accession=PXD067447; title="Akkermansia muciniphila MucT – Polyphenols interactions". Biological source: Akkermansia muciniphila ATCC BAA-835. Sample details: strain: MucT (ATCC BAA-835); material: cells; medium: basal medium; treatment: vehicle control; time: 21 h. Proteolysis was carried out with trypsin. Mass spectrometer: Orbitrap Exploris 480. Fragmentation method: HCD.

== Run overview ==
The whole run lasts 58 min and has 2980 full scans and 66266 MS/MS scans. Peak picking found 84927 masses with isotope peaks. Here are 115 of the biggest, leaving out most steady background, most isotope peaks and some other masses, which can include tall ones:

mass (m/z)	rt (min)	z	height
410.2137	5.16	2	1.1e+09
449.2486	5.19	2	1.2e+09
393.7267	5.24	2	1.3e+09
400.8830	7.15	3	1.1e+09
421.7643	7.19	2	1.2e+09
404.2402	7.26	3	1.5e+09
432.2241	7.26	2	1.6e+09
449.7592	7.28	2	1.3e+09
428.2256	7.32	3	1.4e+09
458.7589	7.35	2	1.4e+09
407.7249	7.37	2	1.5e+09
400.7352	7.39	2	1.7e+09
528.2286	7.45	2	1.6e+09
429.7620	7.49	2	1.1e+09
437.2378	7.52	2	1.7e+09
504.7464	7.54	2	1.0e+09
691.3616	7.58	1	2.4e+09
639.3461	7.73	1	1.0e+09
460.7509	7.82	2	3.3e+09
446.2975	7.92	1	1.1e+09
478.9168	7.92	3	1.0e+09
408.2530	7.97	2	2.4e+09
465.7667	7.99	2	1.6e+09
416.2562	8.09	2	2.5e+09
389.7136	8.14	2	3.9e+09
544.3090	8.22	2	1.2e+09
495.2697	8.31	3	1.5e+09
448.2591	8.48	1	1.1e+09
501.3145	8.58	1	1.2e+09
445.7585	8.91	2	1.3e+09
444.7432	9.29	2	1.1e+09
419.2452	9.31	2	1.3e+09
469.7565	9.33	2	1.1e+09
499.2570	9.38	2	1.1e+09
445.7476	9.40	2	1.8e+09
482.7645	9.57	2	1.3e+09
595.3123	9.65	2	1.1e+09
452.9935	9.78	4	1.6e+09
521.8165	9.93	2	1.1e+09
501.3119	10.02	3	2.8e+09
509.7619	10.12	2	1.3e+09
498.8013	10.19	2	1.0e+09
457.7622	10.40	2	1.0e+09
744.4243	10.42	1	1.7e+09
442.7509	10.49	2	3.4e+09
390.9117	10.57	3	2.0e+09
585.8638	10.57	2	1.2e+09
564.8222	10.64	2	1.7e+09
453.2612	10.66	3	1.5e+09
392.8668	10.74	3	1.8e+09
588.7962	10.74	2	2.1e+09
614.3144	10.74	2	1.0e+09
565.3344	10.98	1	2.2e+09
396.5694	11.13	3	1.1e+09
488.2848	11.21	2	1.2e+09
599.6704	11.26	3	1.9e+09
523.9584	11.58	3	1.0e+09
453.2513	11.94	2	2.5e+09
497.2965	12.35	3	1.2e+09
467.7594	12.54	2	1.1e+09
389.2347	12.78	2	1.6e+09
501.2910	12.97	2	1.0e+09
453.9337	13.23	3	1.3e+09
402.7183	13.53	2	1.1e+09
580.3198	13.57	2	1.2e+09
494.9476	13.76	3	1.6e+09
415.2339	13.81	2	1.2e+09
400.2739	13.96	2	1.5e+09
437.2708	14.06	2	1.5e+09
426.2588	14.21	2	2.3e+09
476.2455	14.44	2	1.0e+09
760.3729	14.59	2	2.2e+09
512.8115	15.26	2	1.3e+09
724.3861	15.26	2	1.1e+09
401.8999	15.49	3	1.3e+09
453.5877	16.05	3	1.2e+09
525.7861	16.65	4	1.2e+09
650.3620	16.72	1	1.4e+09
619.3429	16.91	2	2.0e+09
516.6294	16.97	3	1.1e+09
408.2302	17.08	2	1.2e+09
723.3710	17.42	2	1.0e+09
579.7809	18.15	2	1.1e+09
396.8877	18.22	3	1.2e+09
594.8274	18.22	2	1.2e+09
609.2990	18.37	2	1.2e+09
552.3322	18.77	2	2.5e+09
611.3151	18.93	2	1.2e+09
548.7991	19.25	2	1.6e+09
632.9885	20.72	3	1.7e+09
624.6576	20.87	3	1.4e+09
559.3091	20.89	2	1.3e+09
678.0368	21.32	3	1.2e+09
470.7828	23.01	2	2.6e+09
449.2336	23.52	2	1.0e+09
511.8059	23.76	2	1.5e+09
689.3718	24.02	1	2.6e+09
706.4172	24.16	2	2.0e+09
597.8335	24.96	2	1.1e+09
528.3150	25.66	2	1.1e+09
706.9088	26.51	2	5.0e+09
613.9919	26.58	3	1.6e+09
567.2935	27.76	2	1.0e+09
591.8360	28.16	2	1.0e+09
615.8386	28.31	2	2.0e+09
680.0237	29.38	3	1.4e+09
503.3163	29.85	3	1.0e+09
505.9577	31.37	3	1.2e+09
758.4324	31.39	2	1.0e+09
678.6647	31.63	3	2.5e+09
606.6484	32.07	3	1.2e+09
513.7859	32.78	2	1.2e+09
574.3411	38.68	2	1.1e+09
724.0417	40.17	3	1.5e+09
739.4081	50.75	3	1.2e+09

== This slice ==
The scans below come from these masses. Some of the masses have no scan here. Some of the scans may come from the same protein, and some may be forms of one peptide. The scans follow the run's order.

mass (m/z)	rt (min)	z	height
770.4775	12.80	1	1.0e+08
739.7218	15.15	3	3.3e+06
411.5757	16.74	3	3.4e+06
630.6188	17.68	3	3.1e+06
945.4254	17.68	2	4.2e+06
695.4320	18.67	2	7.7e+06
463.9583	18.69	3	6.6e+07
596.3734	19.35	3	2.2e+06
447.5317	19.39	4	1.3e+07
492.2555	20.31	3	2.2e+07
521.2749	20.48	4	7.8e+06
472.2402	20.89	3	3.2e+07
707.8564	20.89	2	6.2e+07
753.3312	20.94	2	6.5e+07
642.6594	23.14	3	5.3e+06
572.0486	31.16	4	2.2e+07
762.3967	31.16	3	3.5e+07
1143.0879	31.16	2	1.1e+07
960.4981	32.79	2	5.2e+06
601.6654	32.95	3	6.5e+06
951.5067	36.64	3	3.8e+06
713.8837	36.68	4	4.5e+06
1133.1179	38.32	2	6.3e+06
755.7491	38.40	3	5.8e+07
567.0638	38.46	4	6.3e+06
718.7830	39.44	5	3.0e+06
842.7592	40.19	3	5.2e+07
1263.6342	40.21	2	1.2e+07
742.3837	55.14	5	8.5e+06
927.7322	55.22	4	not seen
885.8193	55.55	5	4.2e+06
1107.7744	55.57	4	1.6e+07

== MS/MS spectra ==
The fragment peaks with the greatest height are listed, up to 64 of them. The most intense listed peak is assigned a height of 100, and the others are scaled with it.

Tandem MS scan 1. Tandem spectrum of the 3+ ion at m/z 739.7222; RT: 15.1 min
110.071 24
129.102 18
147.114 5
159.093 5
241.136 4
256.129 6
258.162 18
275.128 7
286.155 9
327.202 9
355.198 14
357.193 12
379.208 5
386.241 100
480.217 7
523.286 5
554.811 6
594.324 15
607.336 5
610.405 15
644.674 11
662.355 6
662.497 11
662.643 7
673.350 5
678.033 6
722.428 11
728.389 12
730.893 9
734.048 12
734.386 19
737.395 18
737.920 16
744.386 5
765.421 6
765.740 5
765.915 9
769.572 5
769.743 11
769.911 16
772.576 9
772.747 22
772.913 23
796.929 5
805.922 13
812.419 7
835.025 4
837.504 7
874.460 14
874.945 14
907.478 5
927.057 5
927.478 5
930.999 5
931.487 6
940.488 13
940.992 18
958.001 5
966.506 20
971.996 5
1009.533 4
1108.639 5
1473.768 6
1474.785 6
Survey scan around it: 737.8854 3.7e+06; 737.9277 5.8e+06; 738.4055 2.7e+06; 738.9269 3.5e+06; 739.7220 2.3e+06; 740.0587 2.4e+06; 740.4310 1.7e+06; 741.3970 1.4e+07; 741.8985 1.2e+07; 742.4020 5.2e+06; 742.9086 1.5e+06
Fragment matches: 147.114 y1+; 1473.768 y12+; 737.395 y12++; 805.922 y13++; 874.460 y14++; 930.999 y15++; 966.506 y16++; 644.674 y16+++; 286.155 b2+; 357.193 b3+; 607.336 b5+; 744.386 b6+; 907.478 b15++; 971.996 b16++; 129.102 y1-H2O+; 728.389 y12-H2O++; 958.001 y16-NH3++; 258.162 a2+; 734.048 prec-NH3+++; 110.071 immonium H; 159.093 immonium W; 734.386 prec-NH3+++ M+1
Best hit: WVAIHHPFTRPVKEDEQK
Chance of being right: 0.90
From: Aspartate--tRNA(Asp/Asn) ligase (aspS, B2UKU7)

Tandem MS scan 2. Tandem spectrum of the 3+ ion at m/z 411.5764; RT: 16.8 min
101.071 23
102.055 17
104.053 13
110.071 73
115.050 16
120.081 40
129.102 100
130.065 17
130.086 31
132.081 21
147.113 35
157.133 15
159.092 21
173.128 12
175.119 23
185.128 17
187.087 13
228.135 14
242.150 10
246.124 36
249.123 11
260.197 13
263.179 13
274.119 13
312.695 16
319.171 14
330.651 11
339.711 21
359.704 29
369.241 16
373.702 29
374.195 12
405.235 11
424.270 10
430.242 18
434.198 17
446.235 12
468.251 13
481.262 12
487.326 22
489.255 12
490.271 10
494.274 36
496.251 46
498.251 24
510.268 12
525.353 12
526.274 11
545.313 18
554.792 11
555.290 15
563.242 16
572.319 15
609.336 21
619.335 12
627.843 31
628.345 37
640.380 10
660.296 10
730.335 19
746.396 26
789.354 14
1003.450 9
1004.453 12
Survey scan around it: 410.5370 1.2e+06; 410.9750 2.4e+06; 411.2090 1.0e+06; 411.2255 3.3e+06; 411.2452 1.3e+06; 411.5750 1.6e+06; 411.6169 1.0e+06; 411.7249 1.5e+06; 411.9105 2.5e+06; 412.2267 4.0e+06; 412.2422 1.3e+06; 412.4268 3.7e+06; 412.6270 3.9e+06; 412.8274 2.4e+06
Fragment matches: 147.113 y1+; 487.326 y4+; 312.695 y5++; 369.241 y6++; 496.251 b4+; 609.336 b5+; 746.396 b6+; 373.702 b6++; 430.242 b7++; 494.274 b8++; 129.102 y1-H2O+; 130.086 y1-NH3+; 101.071 immonium Q; 110.071 immonium H
Best hit: [-17.0265]-QLRDIHIQVK
Chance of being right: 0.99
From: Aspartate--tRNA(Asp/Asn) ligase (aspS, B2UKU7)

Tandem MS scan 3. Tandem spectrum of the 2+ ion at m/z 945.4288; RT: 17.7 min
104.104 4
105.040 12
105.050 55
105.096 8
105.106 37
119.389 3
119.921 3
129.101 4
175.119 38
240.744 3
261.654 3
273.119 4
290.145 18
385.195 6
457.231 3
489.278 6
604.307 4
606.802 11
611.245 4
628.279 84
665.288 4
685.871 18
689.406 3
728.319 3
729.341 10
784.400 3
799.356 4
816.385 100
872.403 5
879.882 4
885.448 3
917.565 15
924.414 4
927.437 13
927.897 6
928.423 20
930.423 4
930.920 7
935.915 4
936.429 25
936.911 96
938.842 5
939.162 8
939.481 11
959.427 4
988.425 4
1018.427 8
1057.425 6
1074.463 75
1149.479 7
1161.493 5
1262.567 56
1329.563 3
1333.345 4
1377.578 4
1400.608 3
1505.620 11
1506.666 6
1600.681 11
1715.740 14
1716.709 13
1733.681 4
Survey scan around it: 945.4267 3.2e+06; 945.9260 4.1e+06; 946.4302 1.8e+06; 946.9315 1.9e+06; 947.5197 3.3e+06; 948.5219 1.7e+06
Fragment matches: 175.119 y1+; 290.145 y2+; 729.341 y7+; 816.385 y8+; 1018.427 y10+; 1149.479 y11+; 1262.567 y12+; 1377.578 y13+; 385.195 b3+; 628.279 b6+; 872.403 b8+; 959.427 b9+; 1074.463 b10+; 1161.493 b11+; 1329.563 b13+; 665.288 b13++; 1400.608 b14+; 1600.681 b16+; 1715.740 b17+; 273.119 y2-NH3+; 799.356 y8-NH3+; 879.882 y17-NH3++; 611.245 b6-NH3+; 1057.425 b10-NH3+; 936.429 prec-H2O++; 936.911 prec-NH3++
Best hit: NNRGADLMSDSPAAAEDR
Chance of being right: 0.99
From: Aspartate--tRNA(Asp/Asn) ligase (aspS, B2UKU7)

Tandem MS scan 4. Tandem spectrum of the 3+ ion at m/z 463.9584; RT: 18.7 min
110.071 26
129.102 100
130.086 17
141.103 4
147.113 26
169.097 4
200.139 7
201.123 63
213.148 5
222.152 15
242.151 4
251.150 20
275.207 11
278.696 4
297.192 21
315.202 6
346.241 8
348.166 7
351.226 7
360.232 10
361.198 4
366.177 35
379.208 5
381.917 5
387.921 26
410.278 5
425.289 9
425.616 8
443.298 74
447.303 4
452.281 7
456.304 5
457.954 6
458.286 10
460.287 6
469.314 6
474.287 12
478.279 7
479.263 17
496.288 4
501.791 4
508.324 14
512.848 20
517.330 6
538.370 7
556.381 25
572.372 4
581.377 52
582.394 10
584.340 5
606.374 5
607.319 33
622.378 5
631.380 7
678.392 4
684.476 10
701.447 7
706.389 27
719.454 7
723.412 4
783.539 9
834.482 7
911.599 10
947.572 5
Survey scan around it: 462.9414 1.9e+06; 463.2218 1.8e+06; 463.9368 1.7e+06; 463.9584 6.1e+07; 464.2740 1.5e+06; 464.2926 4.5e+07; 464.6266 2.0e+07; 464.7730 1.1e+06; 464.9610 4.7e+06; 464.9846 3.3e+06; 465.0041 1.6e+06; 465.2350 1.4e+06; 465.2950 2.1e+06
Fragment matches: 147.113 y1+; 275.207 y2+; 346.241 y3+; 443.298 y4+; 222.152 y4++; 556.381 y5+; 278.696 y5++; 684.476 y6+; 783.539 y7+; 911.599 y8+; 456.304 y8++; 512.848 y9++; 581.377 y10++; 387.921 y10+++; 425.616 y11+++; 366.177 b3+; 479.263 b4+; 607.319 b5+; 706.389 b6+; 834.482 b7+; 947.572 b8+; 474.287 b8++; 622.378 b11++; 129.102 y1-H2O+; 130.086 y1-NH3+; 425.289 y4-H2O+; 348.166 b3-H2O+; 201.123 a2+; 678.392 a6+; 457.954 prec-H2O+++; 458.286 prec-NH3+++; 141.103 int PA-CO; 169.097 int PA; 200.139 int AK; 242.151 int IQ; 251.150 int IH; 297.192 int PAK; 379.208 int HIQ; 410.278 int KLPA; 469.314 int IQVK; 478.279 int HIQV; 110.071 immonium H
Best hit: DIHIQVKLPAKK
Chance of being right: 0.99
From: Aspartate--tRNA(Asp/Asn) ligase (aspS, B2UKU7)

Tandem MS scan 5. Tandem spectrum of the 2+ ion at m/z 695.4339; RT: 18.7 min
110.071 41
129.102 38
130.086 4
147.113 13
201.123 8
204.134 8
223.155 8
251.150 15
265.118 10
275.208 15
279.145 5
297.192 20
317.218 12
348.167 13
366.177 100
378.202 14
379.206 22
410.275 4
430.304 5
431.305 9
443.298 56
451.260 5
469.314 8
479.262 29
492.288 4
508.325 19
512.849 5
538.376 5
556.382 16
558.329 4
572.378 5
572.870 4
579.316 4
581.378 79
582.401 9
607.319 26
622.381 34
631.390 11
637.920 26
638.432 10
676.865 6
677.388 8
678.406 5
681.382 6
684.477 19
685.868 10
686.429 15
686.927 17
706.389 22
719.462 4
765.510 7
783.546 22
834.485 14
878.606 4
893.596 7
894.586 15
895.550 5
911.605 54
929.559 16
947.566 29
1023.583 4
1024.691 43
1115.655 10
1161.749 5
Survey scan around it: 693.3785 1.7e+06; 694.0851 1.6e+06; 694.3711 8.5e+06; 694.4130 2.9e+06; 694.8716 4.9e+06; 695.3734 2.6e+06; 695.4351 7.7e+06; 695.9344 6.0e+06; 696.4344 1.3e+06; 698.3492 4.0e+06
The same neutral mass as scan 4, in a different charge state and at about the same time. The peaks in common include that scan's y2+, y4+, y5+, y6+, y7+, y8+, y9++ and y10++.
Fragment matches: 147.113 y1+; 275.208 y2+; 443.298 y4+; 556.382 y5+; 684.477 y6+; 783.546 y7+; 911.605 y8+; 1024.691 y9+; 512.849 y9++; 1161.749 y10+; 581.378 y10++; 637.920 y11++; 366.177 b3+; 479.262 b4+; 607.319 b5+; 706.389 b6+; 834.485 b7+; 947.566 b8+; 1115.655 b10+; 558.329 b10++; 622.381 b11++; 129.102 y1-H2O+; 130.086 y1-NH3+; 894.586 y8-NH3+; 572.870 y10-NH3++; 348.167 b3-H2O+; 929.559 b8-H2O+; 201.123 a2+; 686.429 prec-H2O++; 686.927 prec-NH3++; 223.155 int IH-CO; 251.150 int IH; 297.192 int PAK; 379.206 int HIQ; 410.275 int KLPA; 469.314 int IQVK; 110.071 immonium H
Best hit: DIHIQVKLPAKK
Chance of being right: 0.99
From: Aspartate--tRNA(Asp/Asn) ligase (aspS, B2UKU7)

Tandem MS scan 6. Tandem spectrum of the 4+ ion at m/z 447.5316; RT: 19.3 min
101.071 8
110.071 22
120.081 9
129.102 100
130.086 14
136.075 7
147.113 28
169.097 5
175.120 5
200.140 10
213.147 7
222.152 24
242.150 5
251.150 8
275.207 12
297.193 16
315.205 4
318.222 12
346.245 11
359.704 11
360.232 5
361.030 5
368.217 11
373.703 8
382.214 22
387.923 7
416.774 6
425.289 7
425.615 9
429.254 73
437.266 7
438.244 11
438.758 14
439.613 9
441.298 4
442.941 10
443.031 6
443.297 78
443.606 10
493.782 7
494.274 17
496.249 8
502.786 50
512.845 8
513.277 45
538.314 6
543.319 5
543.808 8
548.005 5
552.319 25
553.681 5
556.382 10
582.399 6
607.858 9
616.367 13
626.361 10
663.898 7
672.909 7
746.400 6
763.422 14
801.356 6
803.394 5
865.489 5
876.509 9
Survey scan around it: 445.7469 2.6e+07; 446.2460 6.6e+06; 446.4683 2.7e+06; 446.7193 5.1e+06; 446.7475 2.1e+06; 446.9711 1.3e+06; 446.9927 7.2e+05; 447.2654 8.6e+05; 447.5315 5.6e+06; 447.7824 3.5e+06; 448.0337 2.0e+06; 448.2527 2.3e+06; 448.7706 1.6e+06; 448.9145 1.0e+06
Against scan 4, the neutral mass is about 397.24 Da heavier. The peaks in common include that scan's y2+, y3+, y4+, y4++, y5+, y9++, y10+++ and y11+++. Moved by the same mass, divided by the ion's charge: that scan's b3+ to 763.422 (b6+ here), b4+ to 876.509 (b7+ here), b8++ to 672.909 (b11++ here).
Fragment matches: 147.113 y1+; 275.207 y2+; 346.245 y3+; 443.297 y4+; 222.152 y4++; 556.382 y5+; 512.845 y9++; 387.923 y10+++; 425.615 y11+++; 553.681 y14+++; 242.150 b2+; 513.277 b4+; 626.361 b5+; 763.422 b6+; 382.214 b6++; 876.509 b7+; 438.758 b7++; 502.786 b8++; 552.319 b9++; 616.367 b10++; 672.909 b11++; 129.102 y1-H2O+; 130.086 y1-NH3+; 425.289 y4-H2O+; 496.249 b4-NH3+; 746.400 b6-NH3+; 373.703 b6-NH3++; 493.782 b8-H2O++; 494.274 b8-NH3++; 543.319 b9-H2O++; 543.808 b9-NH3++; 607.858 b10-NH3++; 663.898 b11-H2O++; 101.071 a1+; 443.031 prec-H2O++++; 169.097 int PA; 200.140 int AK; 251.150 int IH; 297.193 int PAK; 110.071 immonium H
Best hit: QLRDIHIQVKLPAKK
Chance of being right: 0.99
From: Aspartate--tRNA(Asp/Asn) ligase (aspS, B2UKU7)

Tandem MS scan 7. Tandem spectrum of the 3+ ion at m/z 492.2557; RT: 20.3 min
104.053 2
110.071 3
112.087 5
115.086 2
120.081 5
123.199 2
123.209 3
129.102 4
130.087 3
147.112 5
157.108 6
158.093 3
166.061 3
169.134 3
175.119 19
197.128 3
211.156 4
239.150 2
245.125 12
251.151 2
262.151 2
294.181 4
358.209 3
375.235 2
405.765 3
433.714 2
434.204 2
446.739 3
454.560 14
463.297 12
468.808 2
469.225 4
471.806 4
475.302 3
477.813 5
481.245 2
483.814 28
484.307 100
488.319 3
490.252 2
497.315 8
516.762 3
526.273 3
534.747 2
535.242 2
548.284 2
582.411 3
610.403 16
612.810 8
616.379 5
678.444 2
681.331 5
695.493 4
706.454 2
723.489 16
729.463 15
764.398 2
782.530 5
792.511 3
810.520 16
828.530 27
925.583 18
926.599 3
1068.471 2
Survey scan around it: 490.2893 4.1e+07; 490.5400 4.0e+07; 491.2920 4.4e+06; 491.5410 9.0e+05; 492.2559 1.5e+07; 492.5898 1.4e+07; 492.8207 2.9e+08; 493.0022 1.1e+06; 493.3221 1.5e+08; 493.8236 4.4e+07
Fragment matches: 147.112 y1+; 294.181 y2+; 548.284 y9++; 612.810 y10++; 681.331 y11++; 454.560 y11+++; 251.151 b2+; 764.398 b6+; 446.739 b7++; 490.252 b8++; 129.102 y1-H2O+; 130.087 y1-NH3+; 481.245 b8-H2O++; 516.762 b9-H2O++; 104.053 immonium M; 110.071 immonium H; 112.087 immonium R-NH3; 120.081 immonium F
Best hit: IHERDLQSAMFK
Chance of being right: 0.90
From: Aspartate--tRNA(Asp/Asn) ligase (aspS, B2UKU7)
Looks chimeric with: RVLQILSR, 2+, precursor 492.82. Ions: 175.119 y1+; 262.151 y2+; 375.235 y3+; 488.319 y4+; 497.315 b4+; 610.403 b5+; 616.379 y5+; 723.489 b6+; 729.463 y6+; 810.520 b7+; 828.530 y7+

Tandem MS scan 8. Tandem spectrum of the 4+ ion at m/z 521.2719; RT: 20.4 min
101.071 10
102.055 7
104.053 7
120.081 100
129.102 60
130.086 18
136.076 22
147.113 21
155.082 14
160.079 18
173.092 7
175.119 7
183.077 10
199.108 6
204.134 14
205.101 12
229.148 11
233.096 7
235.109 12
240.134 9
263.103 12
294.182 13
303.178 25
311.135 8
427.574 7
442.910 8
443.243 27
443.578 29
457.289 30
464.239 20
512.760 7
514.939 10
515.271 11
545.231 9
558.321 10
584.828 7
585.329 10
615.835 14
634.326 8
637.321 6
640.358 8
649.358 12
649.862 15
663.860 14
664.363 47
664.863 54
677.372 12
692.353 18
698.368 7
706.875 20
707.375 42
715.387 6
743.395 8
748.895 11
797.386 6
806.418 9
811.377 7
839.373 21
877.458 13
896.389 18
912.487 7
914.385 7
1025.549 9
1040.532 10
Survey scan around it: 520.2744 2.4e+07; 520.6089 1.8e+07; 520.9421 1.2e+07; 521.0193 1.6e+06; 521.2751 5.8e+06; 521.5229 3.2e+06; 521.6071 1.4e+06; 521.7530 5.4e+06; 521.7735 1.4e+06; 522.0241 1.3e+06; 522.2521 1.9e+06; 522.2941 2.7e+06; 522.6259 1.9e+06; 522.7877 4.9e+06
Fragment matches: 175.119 y1+; 457.289 y4+; 229.148 y4++; 677.372 y6+; 806.418 y7+; 877.458 y8+; 692.353 y12++; 748.895 y13++; 183.077 b2-H2O+; 311.135 b3-H2O+; 102.055 a1+; 173.092 a2+; 101.071 immonium Q; 136.076 immonium Y
Best hit: EAQGSLLTNKYAEGYPGKR
Chance of being right: 0.90
From: Serine hydroxymethyltransferase (glyA, B2UM06)

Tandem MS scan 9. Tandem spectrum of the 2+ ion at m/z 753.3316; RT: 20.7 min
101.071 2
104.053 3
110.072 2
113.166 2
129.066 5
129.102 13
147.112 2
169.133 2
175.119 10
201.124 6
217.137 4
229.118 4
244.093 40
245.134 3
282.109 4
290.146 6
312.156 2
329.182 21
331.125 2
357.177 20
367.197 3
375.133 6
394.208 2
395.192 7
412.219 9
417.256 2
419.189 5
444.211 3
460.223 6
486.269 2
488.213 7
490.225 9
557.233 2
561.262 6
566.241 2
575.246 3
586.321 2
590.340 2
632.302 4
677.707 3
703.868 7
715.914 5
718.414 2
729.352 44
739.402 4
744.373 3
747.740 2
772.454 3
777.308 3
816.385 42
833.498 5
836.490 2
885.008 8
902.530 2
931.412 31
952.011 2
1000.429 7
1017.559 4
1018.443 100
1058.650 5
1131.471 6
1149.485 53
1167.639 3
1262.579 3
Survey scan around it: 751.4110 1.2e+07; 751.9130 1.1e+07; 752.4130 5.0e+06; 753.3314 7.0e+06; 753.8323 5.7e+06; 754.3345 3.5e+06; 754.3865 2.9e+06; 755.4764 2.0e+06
Against scan 3, the neutral mass is about 384.19 Da lighter. The peaks in common include that scan's y1+, y2+, y7+, y8+, y10+, y11+ and y12+. Moved by the same mass: that scan's b8+ to 488.213 (b5+ here), b9+ to 575.246 (b6+ here), b11+ to 777.308 (b8+ here).
Fragment matches: 175.119 y1+; 290.146 y2+; 419.189 y3+; 490.225 y4+; 561.262 y5+; 632.302 y6+; 729.352 y7+; 816.385 y8+; 931.412 y9+; 1018.443 y10+; 1149.485 y11+; 1262.579 y12+; 129.066 b2+; 244.093 b3+; 357.177 b4+; 488.213 b5+; 575.246 b6+; 777.308 b8+; 1000.429 y10-H2O+; 1131.471 y11-H2O+; 566.241 y11-H2O++; 557.233 b6-H2O+; 101.071 a2+; 329.182 a4+; 460.223 a5+; 201.124 int DL-CO; 217.137 int LM-CO; 229.118 int DL; 245.134 int LM; 104.053 immonium M
Best hit: GADLMSDSPAAAEDR
Chance of being right: 0.99
From: Aspartate--tRNA(Asp/Asn) ligase (aspS, B2UKU7)

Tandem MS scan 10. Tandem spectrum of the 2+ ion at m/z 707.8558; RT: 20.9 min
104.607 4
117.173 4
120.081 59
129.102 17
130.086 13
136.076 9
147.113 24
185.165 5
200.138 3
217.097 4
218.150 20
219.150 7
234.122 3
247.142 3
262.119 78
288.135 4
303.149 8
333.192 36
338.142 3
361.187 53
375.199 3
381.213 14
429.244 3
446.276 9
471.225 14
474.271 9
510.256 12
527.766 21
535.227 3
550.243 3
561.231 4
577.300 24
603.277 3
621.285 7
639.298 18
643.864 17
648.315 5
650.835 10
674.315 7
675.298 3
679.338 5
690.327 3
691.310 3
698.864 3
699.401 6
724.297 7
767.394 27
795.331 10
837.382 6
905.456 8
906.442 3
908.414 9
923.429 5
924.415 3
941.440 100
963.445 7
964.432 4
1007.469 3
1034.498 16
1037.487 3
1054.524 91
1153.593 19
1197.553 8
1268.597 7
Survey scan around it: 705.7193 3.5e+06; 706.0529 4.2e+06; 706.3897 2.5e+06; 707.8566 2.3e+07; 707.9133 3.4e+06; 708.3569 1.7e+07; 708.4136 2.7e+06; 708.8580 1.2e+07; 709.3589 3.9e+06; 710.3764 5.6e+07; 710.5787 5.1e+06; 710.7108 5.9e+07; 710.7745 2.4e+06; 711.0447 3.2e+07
Fragment matches: 147.113 y1+; 218.150 y2+; 381.213 y3+; 510.256 y4+; 639.298 y5+; 767.394 y6+; 941.440 y7+; 471.225 y7++; 1054.524 y8+; 527.766 y8++; 1153.593 y9+; 577.300 y9++; 650.835 y10++; 679.338 y11++; 262.119 b3+; 361.187 b4+; 474.271 b5+; 648.315 b6+; 905.456 b8+; 1034.498 b9+; 1197.553 b10+; 1268.597 b11+; 129.102 y1-H2O+; 130.086 y1-NH3+; 200.138 y2-H2O+; 621.285 y5-H2O+; 375.199 y6-H2O++; 923.429 y7-H2O+; 924.415 y7-NH3+; 1037.487 y8-NH3+; 234.122 a3+; 333.192 a4+; 446.276 a5+; 219.150 int FV-CO; 247.142 int FV; 288.135 int IC[+71.0371]; 303.149 int C[+71.0371]K; 561.231 int C[+71.0371]KEE; 120.081 immonium F; 136.076 immonium Y
Best hit: GGFVIC[+71.0371]KEEYAK
Chance of being right: 0.90
From: Serine hydroxymethyltransferase (glyA, B2UM06)

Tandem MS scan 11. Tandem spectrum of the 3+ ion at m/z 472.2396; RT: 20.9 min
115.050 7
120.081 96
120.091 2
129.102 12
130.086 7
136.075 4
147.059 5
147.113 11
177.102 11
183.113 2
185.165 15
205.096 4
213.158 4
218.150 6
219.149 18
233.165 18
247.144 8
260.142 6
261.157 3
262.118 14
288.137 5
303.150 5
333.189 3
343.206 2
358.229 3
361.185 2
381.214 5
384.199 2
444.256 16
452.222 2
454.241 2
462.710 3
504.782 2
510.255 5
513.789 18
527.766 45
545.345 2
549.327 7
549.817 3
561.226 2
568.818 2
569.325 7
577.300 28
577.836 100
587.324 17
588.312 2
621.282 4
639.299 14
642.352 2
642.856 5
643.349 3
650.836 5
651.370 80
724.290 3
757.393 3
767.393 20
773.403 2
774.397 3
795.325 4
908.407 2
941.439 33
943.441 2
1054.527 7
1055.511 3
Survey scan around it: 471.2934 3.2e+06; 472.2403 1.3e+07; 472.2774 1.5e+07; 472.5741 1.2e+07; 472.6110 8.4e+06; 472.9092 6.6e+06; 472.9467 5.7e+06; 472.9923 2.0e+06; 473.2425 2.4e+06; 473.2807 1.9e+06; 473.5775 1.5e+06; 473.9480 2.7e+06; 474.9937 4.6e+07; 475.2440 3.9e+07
Same neutral mass as scan 10, in a different charge state and at about the same time. Recurring here: that scan's y4+, y5+, y6+, y7+, y8+, y8++, y9++ and y10++.
Fragment matches: 147.113 y1+; 218.150 y2+; 381.214 y3+; 510.255 y4+; 639.299 y5+; 767.393 y6+; 384.199 y6++; 941.439 y7+; 1054.527 y8+; 527.766 y8++; 577.300 y9++; 650.836 y10++; 115.050 b2+; 262.118 b3+; 361.185 b4+; 129.102 y1-H2O+; 130.086 y1-NH3+; 621.282 y5-H2O+; 462.710 y7-NH3++; 177.102 int GF-CO; 185.165 int VI-CO; 205.096 int GF; 213.158 int VI; 219.149 int FV-CO; 247.144 int FV; 260.142 int IC[+71.0371]-CO; 288.137 int IC[+71.0371]; 303.150 int C[+71.0371]K; 120.081 immonium F; 136.075 immonium Y
Best hit: GGFVIC[+71.0371]KEEYAK
Chance of being right: 0.90
From: Serine hydroxymethyltransferase (glyA, B2UM06)

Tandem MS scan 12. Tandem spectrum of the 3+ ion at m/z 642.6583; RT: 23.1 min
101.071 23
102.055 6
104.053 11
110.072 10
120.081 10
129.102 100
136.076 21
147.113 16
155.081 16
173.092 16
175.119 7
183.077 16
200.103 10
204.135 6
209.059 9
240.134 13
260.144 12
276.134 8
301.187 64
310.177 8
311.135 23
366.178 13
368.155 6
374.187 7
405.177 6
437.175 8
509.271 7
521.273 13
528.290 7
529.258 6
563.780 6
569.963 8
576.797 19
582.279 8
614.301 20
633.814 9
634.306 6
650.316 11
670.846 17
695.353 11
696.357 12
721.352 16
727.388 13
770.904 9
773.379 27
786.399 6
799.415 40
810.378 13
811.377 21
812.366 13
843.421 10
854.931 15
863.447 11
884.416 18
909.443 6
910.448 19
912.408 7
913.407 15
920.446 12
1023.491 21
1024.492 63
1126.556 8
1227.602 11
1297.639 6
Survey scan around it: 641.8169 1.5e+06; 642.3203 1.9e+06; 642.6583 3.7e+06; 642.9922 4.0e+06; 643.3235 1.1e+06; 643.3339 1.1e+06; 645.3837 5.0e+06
Relative to scan 8, the neutral mass is about 156.11 Da lighter. Moved by the same mass, divided by the ion's charge: scan 8's y4+ to 301.187 (y3+ here), y6+ to 521.273 (y5+ here), y7+ to 650.316 (y6+ here), y8+ to 721.352 (y7+ here), y12++ to 614.301 (y11++ here).
Fragment matches: 147.113 y1+; 204.135 y2+; 301.187 y3+; 521.273 y5+; 650.316 y6+; 721.352 y7+; 884.416 y8+; 1126.556 y10+; 563.780 y10++; 1227.602 y11+; 614.301 y11++; 670.846 y12++; 727.388 y13++; 770.904 y14++; 799.415 y15++; 863.447 y16++; 129.102 y1-H2O+; 854.931 y16-NH3++; 183.077 b2-H2O+; 311.135 b3-H2O+; 368.155 b4-H2O+; 102.055 a1+; 173.092 a2+; 101.071 immonium Q; 136.076 immonium Y
Best hit: EAQGSLLTNKYAEGYPGK
Chance of being right: 0.99
From: Serine hydroxymethyltransferase (glyA, B2UM06)

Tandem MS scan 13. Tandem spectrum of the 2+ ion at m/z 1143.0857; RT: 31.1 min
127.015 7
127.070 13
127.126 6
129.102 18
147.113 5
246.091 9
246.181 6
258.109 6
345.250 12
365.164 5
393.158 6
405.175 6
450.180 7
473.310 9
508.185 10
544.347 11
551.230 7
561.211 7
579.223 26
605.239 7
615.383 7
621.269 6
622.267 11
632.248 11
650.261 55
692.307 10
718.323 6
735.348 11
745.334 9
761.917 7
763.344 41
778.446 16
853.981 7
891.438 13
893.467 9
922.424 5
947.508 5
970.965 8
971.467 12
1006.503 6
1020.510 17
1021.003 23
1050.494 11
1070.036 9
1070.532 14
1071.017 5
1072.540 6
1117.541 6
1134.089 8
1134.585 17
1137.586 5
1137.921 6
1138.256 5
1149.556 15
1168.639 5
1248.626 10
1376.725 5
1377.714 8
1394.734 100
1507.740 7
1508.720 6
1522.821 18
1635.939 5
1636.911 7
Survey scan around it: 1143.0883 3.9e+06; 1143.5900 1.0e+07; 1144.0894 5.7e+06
Fragment matches: 147.113 y1+; 246.181 y2+; 345.250 y3+; 473.310 y4+; 544.347 y5+; 615.383 y6+; 778.446 y7+; 893.467 y8+; 1168.639 y10+; 1394.734 y12+; 1522.821 y13+; 761.917 y13++; 853.981 y15++; 246.091 b3+; 393.158 b4+; 450.180 b5+; 579.223 b6+; 650.261 b7+; 763.344 b8+; 891.438 b9+; 1117.541 b11+; 1507.740 b14+; 970.965 b18++; 1020.510 b19++; 1070.036 b20++; 129.102 y1-H2O+; 1376.725 y12-H2O+; 1377.714 y12-NH3+; 561.211 b6-H2O+; 632.248 b7-H2O+; 745.334 b8-H2O+; 971.467 b10-NH3+; 365.164 a4+; 551.230 a6+; 622.267 a7+; 735.348 a8+; 1134.089 prec-H2O++; 1134.585 prec-NH3++; 258.109 int GEA; 405.175 int FGEA; 1021.003 b19++ M+1; 1070.532 b20++ M+1
Best hit: AACFGEALKPEFKDYAAQVVK
Chance of being right: 0.99
From: Serine hydroxymethyltransferase (glyA, B2UM06)

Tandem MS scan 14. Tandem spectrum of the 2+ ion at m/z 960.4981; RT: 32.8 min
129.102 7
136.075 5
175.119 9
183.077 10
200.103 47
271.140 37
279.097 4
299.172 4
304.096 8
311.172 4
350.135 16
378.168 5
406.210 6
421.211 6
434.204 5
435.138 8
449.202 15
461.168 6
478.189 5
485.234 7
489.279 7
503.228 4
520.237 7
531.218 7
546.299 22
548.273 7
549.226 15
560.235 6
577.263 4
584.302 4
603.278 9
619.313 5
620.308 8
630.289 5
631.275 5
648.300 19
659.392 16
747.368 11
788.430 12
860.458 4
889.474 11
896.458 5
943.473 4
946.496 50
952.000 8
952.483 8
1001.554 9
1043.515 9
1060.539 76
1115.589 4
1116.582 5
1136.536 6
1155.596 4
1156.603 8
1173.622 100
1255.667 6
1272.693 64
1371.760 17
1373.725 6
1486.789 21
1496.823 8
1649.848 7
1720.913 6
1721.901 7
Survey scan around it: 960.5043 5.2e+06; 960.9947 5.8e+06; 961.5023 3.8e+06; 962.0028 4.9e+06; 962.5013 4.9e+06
Fragment matches: 175.119 y1+; 489.279 y5+; 546.299 y6+; 788.430 y8+; 889.474 y9+; 946.496 y10+; 1060.539 y11+; 1173.622 y12+; 1272.693 y13+; 1371.760 y14+; 1486.789 y15+; 1649.848 y16+; 200.103 b2+; 271.140 b3+; 434.204 b4+; 549.226 b5+; 648.300 b6+; 747.368 b7+; 860.458 b8+; 1043.515 y11-NH3+; 1156.603 y12-NH3+; 1255.667 y13-NH3+; 183.077 b2-NH3+; 531.218 b5-H2O+; 630.289 b6-H2O+; 631.275 b6-NH3+; 406.210 a4+; 620.308 a6+; 279.097 int YD; 350.135 int AYD; 378.168 int YDV; 449.202 int AYDV; 136.075 immonium Y
Best hit: AQAYDVVLNGTELGGGSIR
Chance of being right: 0.99
From: Aspartate--tRNA(Asp/Asn) ligase (aspS, B2UKU7)

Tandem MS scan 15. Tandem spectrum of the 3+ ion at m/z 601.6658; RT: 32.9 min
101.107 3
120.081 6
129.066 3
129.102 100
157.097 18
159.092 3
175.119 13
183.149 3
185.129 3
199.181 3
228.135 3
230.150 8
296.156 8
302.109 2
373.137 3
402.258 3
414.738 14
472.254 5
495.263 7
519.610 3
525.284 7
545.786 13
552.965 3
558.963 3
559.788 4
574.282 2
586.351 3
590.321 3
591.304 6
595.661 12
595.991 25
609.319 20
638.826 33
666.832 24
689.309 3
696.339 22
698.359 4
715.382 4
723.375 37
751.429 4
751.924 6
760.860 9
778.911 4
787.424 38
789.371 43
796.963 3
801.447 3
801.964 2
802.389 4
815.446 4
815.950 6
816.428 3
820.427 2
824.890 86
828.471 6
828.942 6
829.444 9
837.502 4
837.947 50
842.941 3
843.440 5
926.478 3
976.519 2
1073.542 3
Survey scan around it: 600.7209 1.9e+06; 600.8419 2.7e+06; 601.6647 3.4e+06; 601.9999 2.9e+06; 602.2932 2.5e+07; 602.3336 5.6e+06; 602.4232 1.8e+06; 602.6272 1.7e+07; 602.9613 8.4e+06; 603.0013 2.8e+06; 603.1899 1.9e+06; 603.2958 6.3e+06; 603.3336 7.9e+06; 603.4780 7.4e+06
Fragment matches: none made
Best hit: no peptide assigned

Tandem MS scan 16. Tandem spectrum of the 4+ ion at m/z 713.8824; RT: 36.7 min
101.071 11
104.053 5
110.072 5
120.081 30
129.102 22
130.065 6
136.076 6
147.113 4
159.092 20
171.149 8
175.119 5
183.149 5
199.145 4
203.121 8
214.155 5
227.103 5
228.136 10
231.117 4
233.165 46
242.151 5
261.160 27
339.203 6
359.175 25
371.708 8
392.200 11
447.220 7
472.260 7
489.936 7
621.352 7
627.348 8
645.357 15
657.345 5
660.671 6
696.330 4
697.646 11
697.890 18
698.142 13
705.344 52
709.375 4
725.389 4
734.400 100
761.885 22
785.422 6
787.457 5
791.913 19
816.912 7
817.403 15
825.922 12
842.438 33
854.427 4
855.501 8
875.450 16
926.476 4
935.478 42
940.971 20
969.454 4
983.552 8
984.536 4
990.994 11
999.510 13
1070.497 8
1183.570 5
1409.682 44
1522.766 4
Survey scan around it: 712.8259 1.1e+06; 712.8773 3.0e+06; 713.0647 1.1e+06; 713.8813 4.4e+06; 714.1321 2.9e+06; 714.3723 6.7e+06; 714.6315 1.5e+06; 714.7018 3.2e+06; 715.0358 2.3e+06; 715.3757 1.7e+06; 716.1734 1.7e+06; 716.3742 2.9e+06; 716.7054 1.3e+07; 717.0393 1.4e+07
Fragment matches: 175.119 y1+; 621.352 y11++; 734.400 y13++; 489.936 y13+++; 791.913 y14++; 842.438 y15++; 935.478 y16++; 999.510 y17++; 199.145 b2+; 645.357 b7+; 371.708 b8++; 855.501 b9+; 983.552 b10+; 926.476 y16-H2O++; 990.994 y17-NH3++; 242.151 b5-H2O++; 627.348 b7-H2O+; 725.389 b8-NH3+; 854.427 b16-NH3++; 171.149 a2+; 709.375 prec-H2O++++; 339.203 int PLQ; 101.071 immonium Q; 159.092 immonium W
Best hit: VVKSSGSPLQWTDPELAGLIQEEGRR
Chance of being right: 0.90
From: Serine hydroxymethyltransferase (glyA, B2UM06)
Looks chimeric with: FIMVQLPELTDEKSEAYK, 3+, precursor 714.37. Ions: 147.113 y1+; 261.160 b2+; 392.200 b3+; 969.454 y8+; 1070.497 y9+; 1409.682 y12+; 1522.766 y13+

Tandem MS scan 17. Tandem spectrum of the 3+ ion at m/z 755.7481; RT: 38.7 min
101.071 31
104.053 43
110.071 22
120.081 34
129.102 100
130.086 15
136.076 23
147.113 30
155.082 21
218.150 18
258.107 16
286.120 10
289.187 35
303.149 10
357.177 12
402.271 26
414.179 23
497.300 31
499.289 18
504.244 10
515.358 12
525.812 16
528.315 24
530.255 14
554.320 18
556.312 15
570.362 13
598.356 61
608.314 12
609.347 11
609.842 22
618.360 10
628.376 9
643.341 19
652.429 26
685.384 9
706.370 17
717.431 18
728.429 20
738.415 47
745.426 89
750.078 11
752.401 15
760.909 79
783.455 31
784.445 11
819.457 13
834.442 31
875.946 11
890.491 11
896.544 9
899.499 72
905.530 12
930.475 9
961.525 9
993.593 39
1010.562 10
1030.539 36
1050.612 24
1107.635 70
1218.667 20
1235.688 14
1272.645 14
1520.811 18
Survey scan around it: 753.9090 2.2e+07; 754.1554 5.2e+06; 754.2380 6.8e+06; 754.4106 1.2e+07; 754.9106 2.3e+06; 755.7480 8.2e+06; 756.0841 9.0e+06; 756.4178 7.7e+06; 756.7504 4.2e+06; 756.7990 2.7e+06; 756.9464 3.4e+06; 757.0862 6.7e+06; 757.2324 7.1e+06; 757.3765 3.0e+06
Fragment matches: 147.113 y1+; 218.150 y2+; 289.187 y3+; 402.271 y4+; 515.358 y5+; 783.455 y7+; 896.544 y8+; 993.593 y9+; 497.300 y9++; 1050.612 y10+; 525.812 y10++; 1107.635 y11+; 554.320 y11++; 1235.688 y12+; 1520.811 y15+; 760.909 y15++; 834.442 y16++; 499.289 b5+; 598.356 b6+; 745.426 b7+; 899.499 b9+; 1030.539 b10+; 608.314 b12++; 1272.645 b13+; 875.946 b17++; 129.102 y1-H2O+; 130.086 y1-NH3+; 1218.667 y12-NH3+; 609.842 y12-NH3++; 752.401 y15-NH3++; 570.362 a6+; 717.431 a7+; 750.078 prec-NH3+++; 155.082 int PG; 258.107 int DAA; 286.120 int PGM; 357.177 int DAAV; 414.179 int PGMQ; 101.071 immonium Q; 104.053 immonium M; 110.071 immonium H; 120.081 immonium F
Best hit: KLDAAVFPGMQGGPLMHIIAAK
Chance of being right: 0.99
From: Serine hydroxymethyltransferase (glyA, B2UM06)

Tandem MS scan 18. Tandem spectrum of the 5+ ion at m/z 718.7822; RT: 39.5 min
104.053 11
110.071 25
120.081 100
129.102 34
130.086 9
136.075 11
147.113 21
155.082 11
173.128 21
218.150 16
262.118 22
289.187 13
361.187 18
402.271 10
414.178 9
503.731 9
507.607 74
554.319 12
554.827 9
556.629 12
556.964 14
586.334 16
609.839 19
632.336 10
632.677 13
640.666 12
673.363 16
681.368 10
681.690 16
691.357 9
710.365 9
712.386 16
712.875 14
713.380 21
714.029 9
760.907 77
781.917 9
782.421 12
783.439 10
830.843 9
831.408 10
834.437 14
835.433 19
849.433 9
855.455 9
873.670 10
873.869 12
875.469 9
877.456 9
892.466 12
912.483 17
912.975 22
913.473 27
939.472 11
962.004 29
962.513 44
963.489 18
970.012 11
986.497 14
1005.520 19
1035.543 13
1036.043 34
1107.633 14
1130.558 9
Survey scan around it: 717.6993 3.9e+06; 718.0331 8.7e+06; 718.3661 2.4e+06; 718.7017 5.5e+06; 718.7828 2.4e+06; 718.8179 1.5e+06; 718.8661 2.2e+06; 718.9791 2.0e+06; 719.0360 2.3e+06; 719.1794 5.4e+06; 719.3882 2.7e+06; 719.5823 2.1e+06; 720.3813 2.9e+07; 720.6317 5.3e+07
Compared with scan 17, this peptide measures about 1324.65 Da heavier. Shared peaks include scan 17's y1+, y2+, y3+, y4+, y11+, y11++, y15++ and y16++.
Fragment matches: 147.113 y1+; 218.150 y2+; 289.187 y3+; 402.271 y4+; 1107.633 y11+; 554.319 y11++; 712.386 y14++; 760.907 y15++; 507.607 y15+++; 834.437 y16++; 556.629 y16+++; 962.513 y27+++; 262.118 b3+; 361.187 b4+; 962.004 b18++; 1035.543 b19++; 129.102 y1-H2O+; 130.086 y1-NH3+; 609.839 y12-NH3++; 875.469 y17-NH3++; 155.082 int PG; 414.178 int PGMQ; 104.053 immonium M; 110.071 immonium H; 120.081 immonium F; 136.075 immonium Y; 556.964 y16+++ M+1
Best hit: GGFVICKEEYAKKLDAAVFPGMQGGPLMHIIAAK
Chance of being right: 0.90
From: Serine hydroxymethyltransferase (glyA, B2UM06)

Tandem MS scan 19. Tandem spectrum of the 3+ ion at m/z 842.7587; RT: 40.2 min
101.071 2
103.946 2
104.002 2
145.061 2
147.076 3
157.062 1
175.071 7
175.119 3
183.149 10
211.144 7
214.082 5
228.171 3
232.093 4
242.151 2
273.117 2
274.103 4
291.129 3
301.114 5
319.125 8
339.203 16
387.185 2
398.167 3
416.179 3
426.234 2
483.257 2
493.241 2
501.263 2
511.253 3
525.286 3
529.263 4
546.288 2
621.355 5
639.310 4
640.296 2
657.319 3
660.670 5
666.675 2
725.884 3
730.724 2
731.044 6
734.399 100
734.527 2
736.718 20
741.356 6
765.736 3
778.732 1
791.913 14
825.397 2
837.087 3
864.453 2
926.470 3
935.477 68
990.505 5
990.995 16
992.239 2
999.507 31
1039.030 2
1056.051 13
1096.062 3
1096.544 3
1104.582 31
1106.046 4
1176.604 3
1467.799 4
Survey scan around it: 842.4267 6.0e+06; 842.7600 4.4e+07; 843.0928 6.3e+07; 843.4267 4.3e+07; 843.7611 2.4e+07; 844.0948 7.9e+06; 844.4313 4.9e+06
Against scan 16, this peptide measures about 326.25 Da lighter. Recurring here: scan 16's y1+, y11++, y13++, y14++, y16++ and y17++. Moved by the same mass: that scan's b9+ to 529.263 (b6+ here), b10+ to 657.319 (b7+ here).
Fragment matches: 175.119 y1+; 621.355 y11++; 1467.799 y13+; 734.399 y13++; 791.913 y14++; 935.477 y16++; 999.507 y17++; 1056.051 y18++; 1104.582 y19++; 1176.604 y21++; 175.071 b2+; 232.093 b3+; 319.125 b4+; 416.179 b5+; 529.263 b6+; 657.319 b7+; 725.884 y13-NH3++; 926.470 y16-H2O++; 990.505 y17-H2O++; 990.995 y17-NH3++; 1096.062 y19-NH3++; 157.062 b2-H2O+; 214.082 b3-H2O+; 301.114 b4-H2O+; 398.167 b5-H2O+; 511.253 b6-H2O+; 639.310 b7-H2O+; 640.296 b7-NH3+; 825.397 b8-H2O+; 147.076 a2+; 291.129 a4+; 501.263 a6+; 837.087 prec-NH3+++; 145.061 int SG; 183.149 int PL-CO; 211.144 int PL; 242.151 int LQ; 339.203 int PLQ; 426.234 int SPLQ; 525.286 int PLQW; 741.356 int PLQWTD; 101.071 immonium Q
Best hit: SSGSPLQWTDPELAGLIQEEGRR
Chance of being right: 0.90
From: Serine hydroxymethyltransferase (glyA, B2UM06)

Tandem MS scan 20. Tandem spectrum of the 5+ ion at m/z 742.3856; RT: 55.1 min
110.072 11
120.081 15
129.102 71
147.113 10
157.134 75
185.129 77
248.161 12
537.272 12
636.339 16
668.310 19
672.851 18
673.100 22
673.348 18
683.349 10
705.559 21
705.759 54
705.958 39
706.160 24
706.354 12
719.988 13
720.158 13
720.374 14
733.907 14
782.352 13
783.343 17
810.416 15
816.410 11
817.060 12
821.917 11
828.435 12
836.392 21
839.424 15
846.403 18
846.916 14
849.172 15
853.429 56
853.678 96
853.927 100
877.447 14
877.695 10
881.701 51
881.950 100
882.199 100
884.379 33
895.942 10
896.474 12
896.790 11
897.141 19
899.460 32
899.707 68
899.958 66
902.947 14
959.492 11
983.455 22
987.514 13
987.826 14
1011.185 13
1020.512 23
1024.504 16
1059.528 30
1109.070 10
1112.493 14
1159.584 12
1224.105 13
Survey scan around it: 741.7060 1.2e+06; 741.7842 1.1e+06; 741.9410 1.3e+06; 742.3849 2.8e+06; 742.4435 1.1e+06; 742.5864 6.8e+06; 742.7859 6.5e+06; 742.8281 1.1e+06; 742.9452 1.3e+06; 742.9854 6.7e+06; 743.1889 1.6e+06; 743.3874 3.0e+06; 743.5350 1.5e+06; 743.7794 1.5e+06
Fragment matches: 147.113 y1+; 248.161 y2+; 537.272 y5+; 668.310 y6+; 783.343 y7+; 884.379 y8+; 983.455 y9+; 1112.493 y10+; 782.352 y14++; 846.403 y15++; 902.947 y16++; 959.492 y17++; 1059.528 y19++; 1109.070 y20++; 1159.584 y21++; 1224.105 y22++; 816.410 y22+++; 896.790 y24+++; 705.559 y33^5; 185.129 b2+; 1020.512 b11+; 129.102 y1-H2O+; 157.134 a2+; 110.072 immonium H; 705.759 y33^5 M+1; 705.958 y33^5 M+2; 706.160 y33^5 M+3
Best hit: IAIGADHAGVDLKETVAELLKAWGHEVTDMGTMTK
Chance of being right: 0.99
From: Serine hydroxymethyltransferase (glyA, B2UM06)

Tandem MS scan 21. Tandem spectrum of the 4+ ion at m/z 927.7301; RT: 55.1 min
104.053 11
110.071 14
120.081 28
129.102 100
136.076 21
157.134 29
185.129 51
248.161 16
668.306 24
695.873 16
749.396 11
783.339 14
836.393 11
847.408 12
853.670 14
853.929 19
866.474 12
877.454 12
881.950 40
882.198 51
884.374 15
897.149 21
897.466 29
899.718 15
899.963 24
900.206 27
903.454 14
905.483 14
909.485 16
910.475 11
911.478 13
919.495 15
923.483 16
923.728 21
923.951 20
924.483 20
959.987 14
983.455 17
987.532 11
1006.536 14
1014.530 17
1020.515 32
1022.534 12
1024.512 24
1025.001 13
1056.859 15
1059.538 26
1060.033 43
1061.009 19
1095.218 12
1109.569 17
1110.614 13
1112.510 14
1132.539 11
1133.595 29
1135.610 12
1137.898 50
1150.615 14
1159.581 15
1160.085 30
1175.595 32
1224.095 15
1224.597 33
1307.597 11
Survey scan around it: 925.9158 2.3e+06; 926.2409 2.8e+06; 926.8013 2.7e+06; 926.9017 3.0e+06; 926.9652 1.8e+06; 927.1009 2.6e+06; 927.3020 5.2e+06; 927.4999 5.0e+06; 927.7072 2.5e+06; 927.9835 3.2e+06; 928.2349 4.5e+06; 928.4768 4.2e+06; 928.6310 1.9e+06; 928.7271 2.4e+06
The same neutral mass as scan 20, in a different charge state and at about the same time. Shared peaks include scan 20's y6+, y7+, y8+, y9+, y10+, y19++, y21++ and y22++.
Fragment matches: 248.161 y2+; 668.306 y6+; 783.339 y7+; 884.374 y8+; 983.455 y9+; 1112.510 y10+; 1059.538 y19++; 1159.581 y21++; 1224.095 y22++; 185.129 b2+; 749.396 b8+; 905.483 b10+; 1020.515 b11+; 1133.595 b12+; 695.873 b14++; 129.102 y1-H2O+; 157.134 a2+; 923.483 prec-NH3++++; 104.053 immonium M; 110.071 immonium H; 923.728 prec-NH3++++ M+1; 1060.033 y19++ M+1; 1160.085 y21++ M+1; 1224.597 y22++ M+1
Best hit: IAIGADHAGVDLKETVAELLKAWGHEVTDMGTMTK
Chance of being right: 0.90
From: Serine hydroxymethyltransferase (glyA, B2UM06)

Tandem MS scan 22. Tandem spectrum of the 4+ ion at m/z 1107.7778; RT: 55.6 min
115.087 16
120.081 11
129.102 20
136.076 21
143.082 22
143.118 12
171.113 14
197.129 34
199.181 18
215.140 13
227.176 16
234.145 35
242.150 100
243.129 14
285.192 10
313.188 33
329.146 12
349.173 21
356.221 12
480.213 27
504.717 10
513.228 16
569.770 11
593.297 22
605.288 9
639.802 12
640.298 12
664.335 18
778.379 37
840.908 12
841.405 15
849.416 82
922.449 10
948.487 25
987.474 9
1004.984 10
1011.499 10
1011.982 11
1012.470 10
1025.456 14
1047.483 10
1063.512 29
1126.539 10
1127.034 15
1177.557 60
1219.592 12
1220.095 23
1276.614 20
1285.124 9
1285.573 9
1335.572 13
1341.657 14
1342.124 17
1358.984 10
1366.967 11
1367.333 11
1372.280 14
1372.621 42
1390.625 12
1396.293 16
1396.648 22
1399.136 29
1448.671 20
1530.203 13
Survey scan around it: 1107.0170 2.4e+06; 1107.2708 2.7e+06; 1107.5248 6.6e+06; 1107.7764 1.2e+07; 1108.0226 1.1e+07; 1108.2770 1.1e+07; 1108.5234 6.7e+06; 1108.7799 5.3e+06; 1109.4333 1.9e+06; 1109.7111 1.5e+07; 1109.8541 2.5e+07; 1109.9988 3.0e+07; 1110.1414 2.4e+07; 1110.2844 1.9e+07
Fragment matches: 987.474 y8+; 840.908 y14++; 1126.539 y19++; 1219.592 y21++; 1399.136 y24++; 1448.671 y25++; 1530.203 y26++; 1012.470 y36++++; 922.449 b8+; 1025.456 b9+; 513.228 b9++; 569.770 b10++; 605.288 b11++; 1390.625 y24-NH3++; 504.717 b9-NH3++; 639.802 b12-H2O++; 640.298 b12-NH3++; 120.081 immonium F; 136.076 immonium Y; 841.405 y14++ M+1; 1127.034 y19++ M+1; 1220.095 y21++ M+1
Best hit: QHNDSNLLCLASAYVDN[+0.9840]ESVEDVLDAWLHADFEGGRHER at M+2
Chance of being right: 0.80
Other possibilities: QHNDSNLLCLASAYVDNESVEDVLDAWLHADFEGGRHER at M+3 0.10
The extra dalton could be deamidation or an isotope peak.
From: Serine hydroxymethyltransferase (glyA, B2UM06)

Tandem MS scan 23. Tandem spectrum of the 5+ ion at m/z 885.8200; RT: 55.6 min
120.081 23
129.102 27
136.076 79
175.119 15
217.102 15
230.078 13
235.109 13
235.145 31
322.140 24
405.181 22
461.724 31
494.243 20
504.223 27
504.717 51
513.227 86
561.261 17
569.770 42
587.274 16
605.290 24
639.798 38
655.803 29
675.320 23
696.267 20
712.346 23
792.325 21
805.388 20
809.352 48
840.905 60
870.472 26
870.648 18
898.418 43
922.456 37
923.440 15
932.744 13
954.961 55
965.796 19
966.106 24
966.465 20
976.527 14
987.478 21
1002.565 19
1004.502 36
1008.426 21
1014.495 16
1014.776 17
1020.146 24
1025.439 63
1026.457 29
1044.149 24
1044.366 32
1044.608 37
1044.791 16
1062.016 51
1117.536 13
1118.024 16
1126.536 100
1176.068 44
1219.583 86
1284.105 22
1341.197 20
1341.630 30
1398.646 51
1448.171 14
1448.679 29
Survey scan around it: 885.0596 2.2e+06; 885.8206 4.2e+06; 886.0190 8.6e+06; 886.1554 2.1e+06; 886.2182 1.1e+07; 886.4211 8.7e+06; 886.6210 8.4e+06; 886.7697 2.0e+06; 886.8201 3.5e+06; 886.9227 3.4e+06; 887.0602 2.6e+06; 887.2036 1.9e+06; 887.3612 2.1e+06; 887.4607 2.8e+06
Fragment matches: 175.119 y1+; 987.478 y8+; 494.243 y8++; 587.274 y10++; 655.803 y11++; 712.346 y12++; 805.388 y13++; 840.905 y14++; 898.418 y15++; 954.961 y16++; 1004.502 y17++; 1062.016 y18++; 1126.536 y19++; 1176.068 y20++; 1219.583 y21++; 1284.105 y22++; 1398.646 y24++; 1448.171 y25++; 1020.146 y26+++; 696.267 b6+; 809.352 b7+; 405.181 b7++; 461.724 b8++; 1025.439 b9+; 513.227 b9++; 569.770 b10++; 605.290 b11++; 1117.536 y19-H2O++; 1118.024 y19-NH3++; 792.325 b7-NH3+; 1008.426 b9-NH3+; 504.223 b9-H2O++; 504.717 b9-NH3++; 561.261 b10-NH3++; 639.798 b12-H2O++; 675.320 b13-H2O++; 217.102 int LC; 230.078 int ND; 235.109 int AY; 322.140 int SAY; 120.081 immonium F; 136.076 immonium Y; 1448.679 y25++ M+1
Best hit: QHNDSNLLCLASAYVDNESVEDVLDAWLHADFEGGRHER
Chance of being right: 0.90
From: Serine hydroxymethyltransferase (glyA, B2UM06)

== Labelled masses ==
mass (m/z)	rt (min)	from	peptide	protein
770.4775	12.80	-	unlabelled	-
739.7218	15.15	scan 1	WVAIHHPFTRPVKEDEQK	aspS
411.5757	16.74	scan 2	[-17.0265]-QLRDIHIQVK	aspS
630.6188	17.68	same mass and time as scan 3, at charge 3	NNRGADLMSDSPAAAEDR	aspS
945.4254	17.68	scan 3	NNRGADLMSDSPAAAEDR	aspS
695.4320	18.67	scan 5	DIHIQVKLPAKK	aspS
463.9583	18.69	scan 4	DIHIQVKLPAKK	aspS
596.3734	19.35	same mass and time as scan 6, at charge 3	QLRDIHIQVKLPAKK	aspS
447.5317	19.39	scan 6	QLRDIHIQVKLPAKK	aspS
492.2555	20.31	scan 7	IHERDLQSAMFK	aspS
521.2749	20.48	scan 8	EAQGSLLTNKYAEGYPGKR	glyA
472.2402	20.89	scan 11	GGFVIC[+71.0371]KEEYAK	glyA
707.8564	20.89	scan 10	GGFVIC[+71.0371]KEEYAK	glyA
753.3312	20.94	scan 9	GADLMSDSPAAAEDR	aspS
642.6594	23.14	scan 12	EAQGSLLTNKYAEGYPGK	glyA
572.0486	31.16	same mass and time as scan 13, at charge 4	AACFGEALKPEFKDYAAQVVK	glyA
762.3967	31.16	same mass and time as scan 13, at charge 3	AACFGEALKPEFKDYAAQVVK	glyA
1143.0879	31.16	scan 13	AACFGEALKPEFKDYAAQVVK	glyA
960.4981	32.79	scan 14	AQAYDVVLNGTELGGGSIR	aspS
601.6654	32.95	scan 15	unlabelled	-
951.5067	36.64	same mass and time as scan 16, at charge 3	VVKSSGSPLQWTDPELAGLIQEEGRR	glyA
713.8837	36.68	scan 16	VVKSSGSPLQWTDPELAGLIQEEGRR	glyA
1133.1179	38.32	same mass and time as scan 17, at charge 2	KLDAAVFPGMQGGPLMHIIAAK	glyA
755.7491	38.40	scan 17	KLDAAVFPGMQGGPLMHIIAAK	glyA
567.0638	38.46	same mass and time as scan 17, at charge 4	KLDAAVFPGMQGGPLMHIIAAK	glyA
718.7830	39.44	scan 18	GGFVICKEEYAKKLDAAVFPGMQGGPLMHIIAAK	glyA
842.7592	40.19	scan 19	SSGSPLQWTDPELAGLIQEEGRR	glyA
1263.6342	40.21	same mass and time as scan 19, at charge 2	SSGSPLQWTDPELAGLIQEEGRR	glyA
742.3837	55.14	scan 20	IAIGADHAGVDLKETVAELLKAWGHEVTDMGTMTK	glyA
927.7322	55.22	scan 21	IAIGADHAGVDLKETVAELLKAWGHEVTDMGTMTK	glyA
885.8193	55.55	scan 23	QHNDSNLLCLASAYVDNESVEDVLDAWLHADFEGGRHER	glyA
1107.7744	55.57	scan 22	QHNDSNLLCLASAYVDN[+0.9840]ESVEDVLDAWLHADFEGGRHER at M+2 (uncertain)	glyA

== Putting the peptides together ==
- Scans 1, 2, 3, 4, 5, 6, 7, 9 and 14: 8 peptides of Aspartate--tRNA(Asp/Asn) ligase (aspS, B2UKU7). These scans cover residues 450-467, 479-509 and 565-597 of its 597 residues.
- Scans 8, 10, 11, 12, 13, 16, 17, 18, 19, 20, 21, 22 and 23: 10 peptides of Serine hydroxymethyltransferase (glyA, B2UM06). These scans cover residues 11-45, 105-143, 145-170, 190-208 and 382-436 of its 566 residues.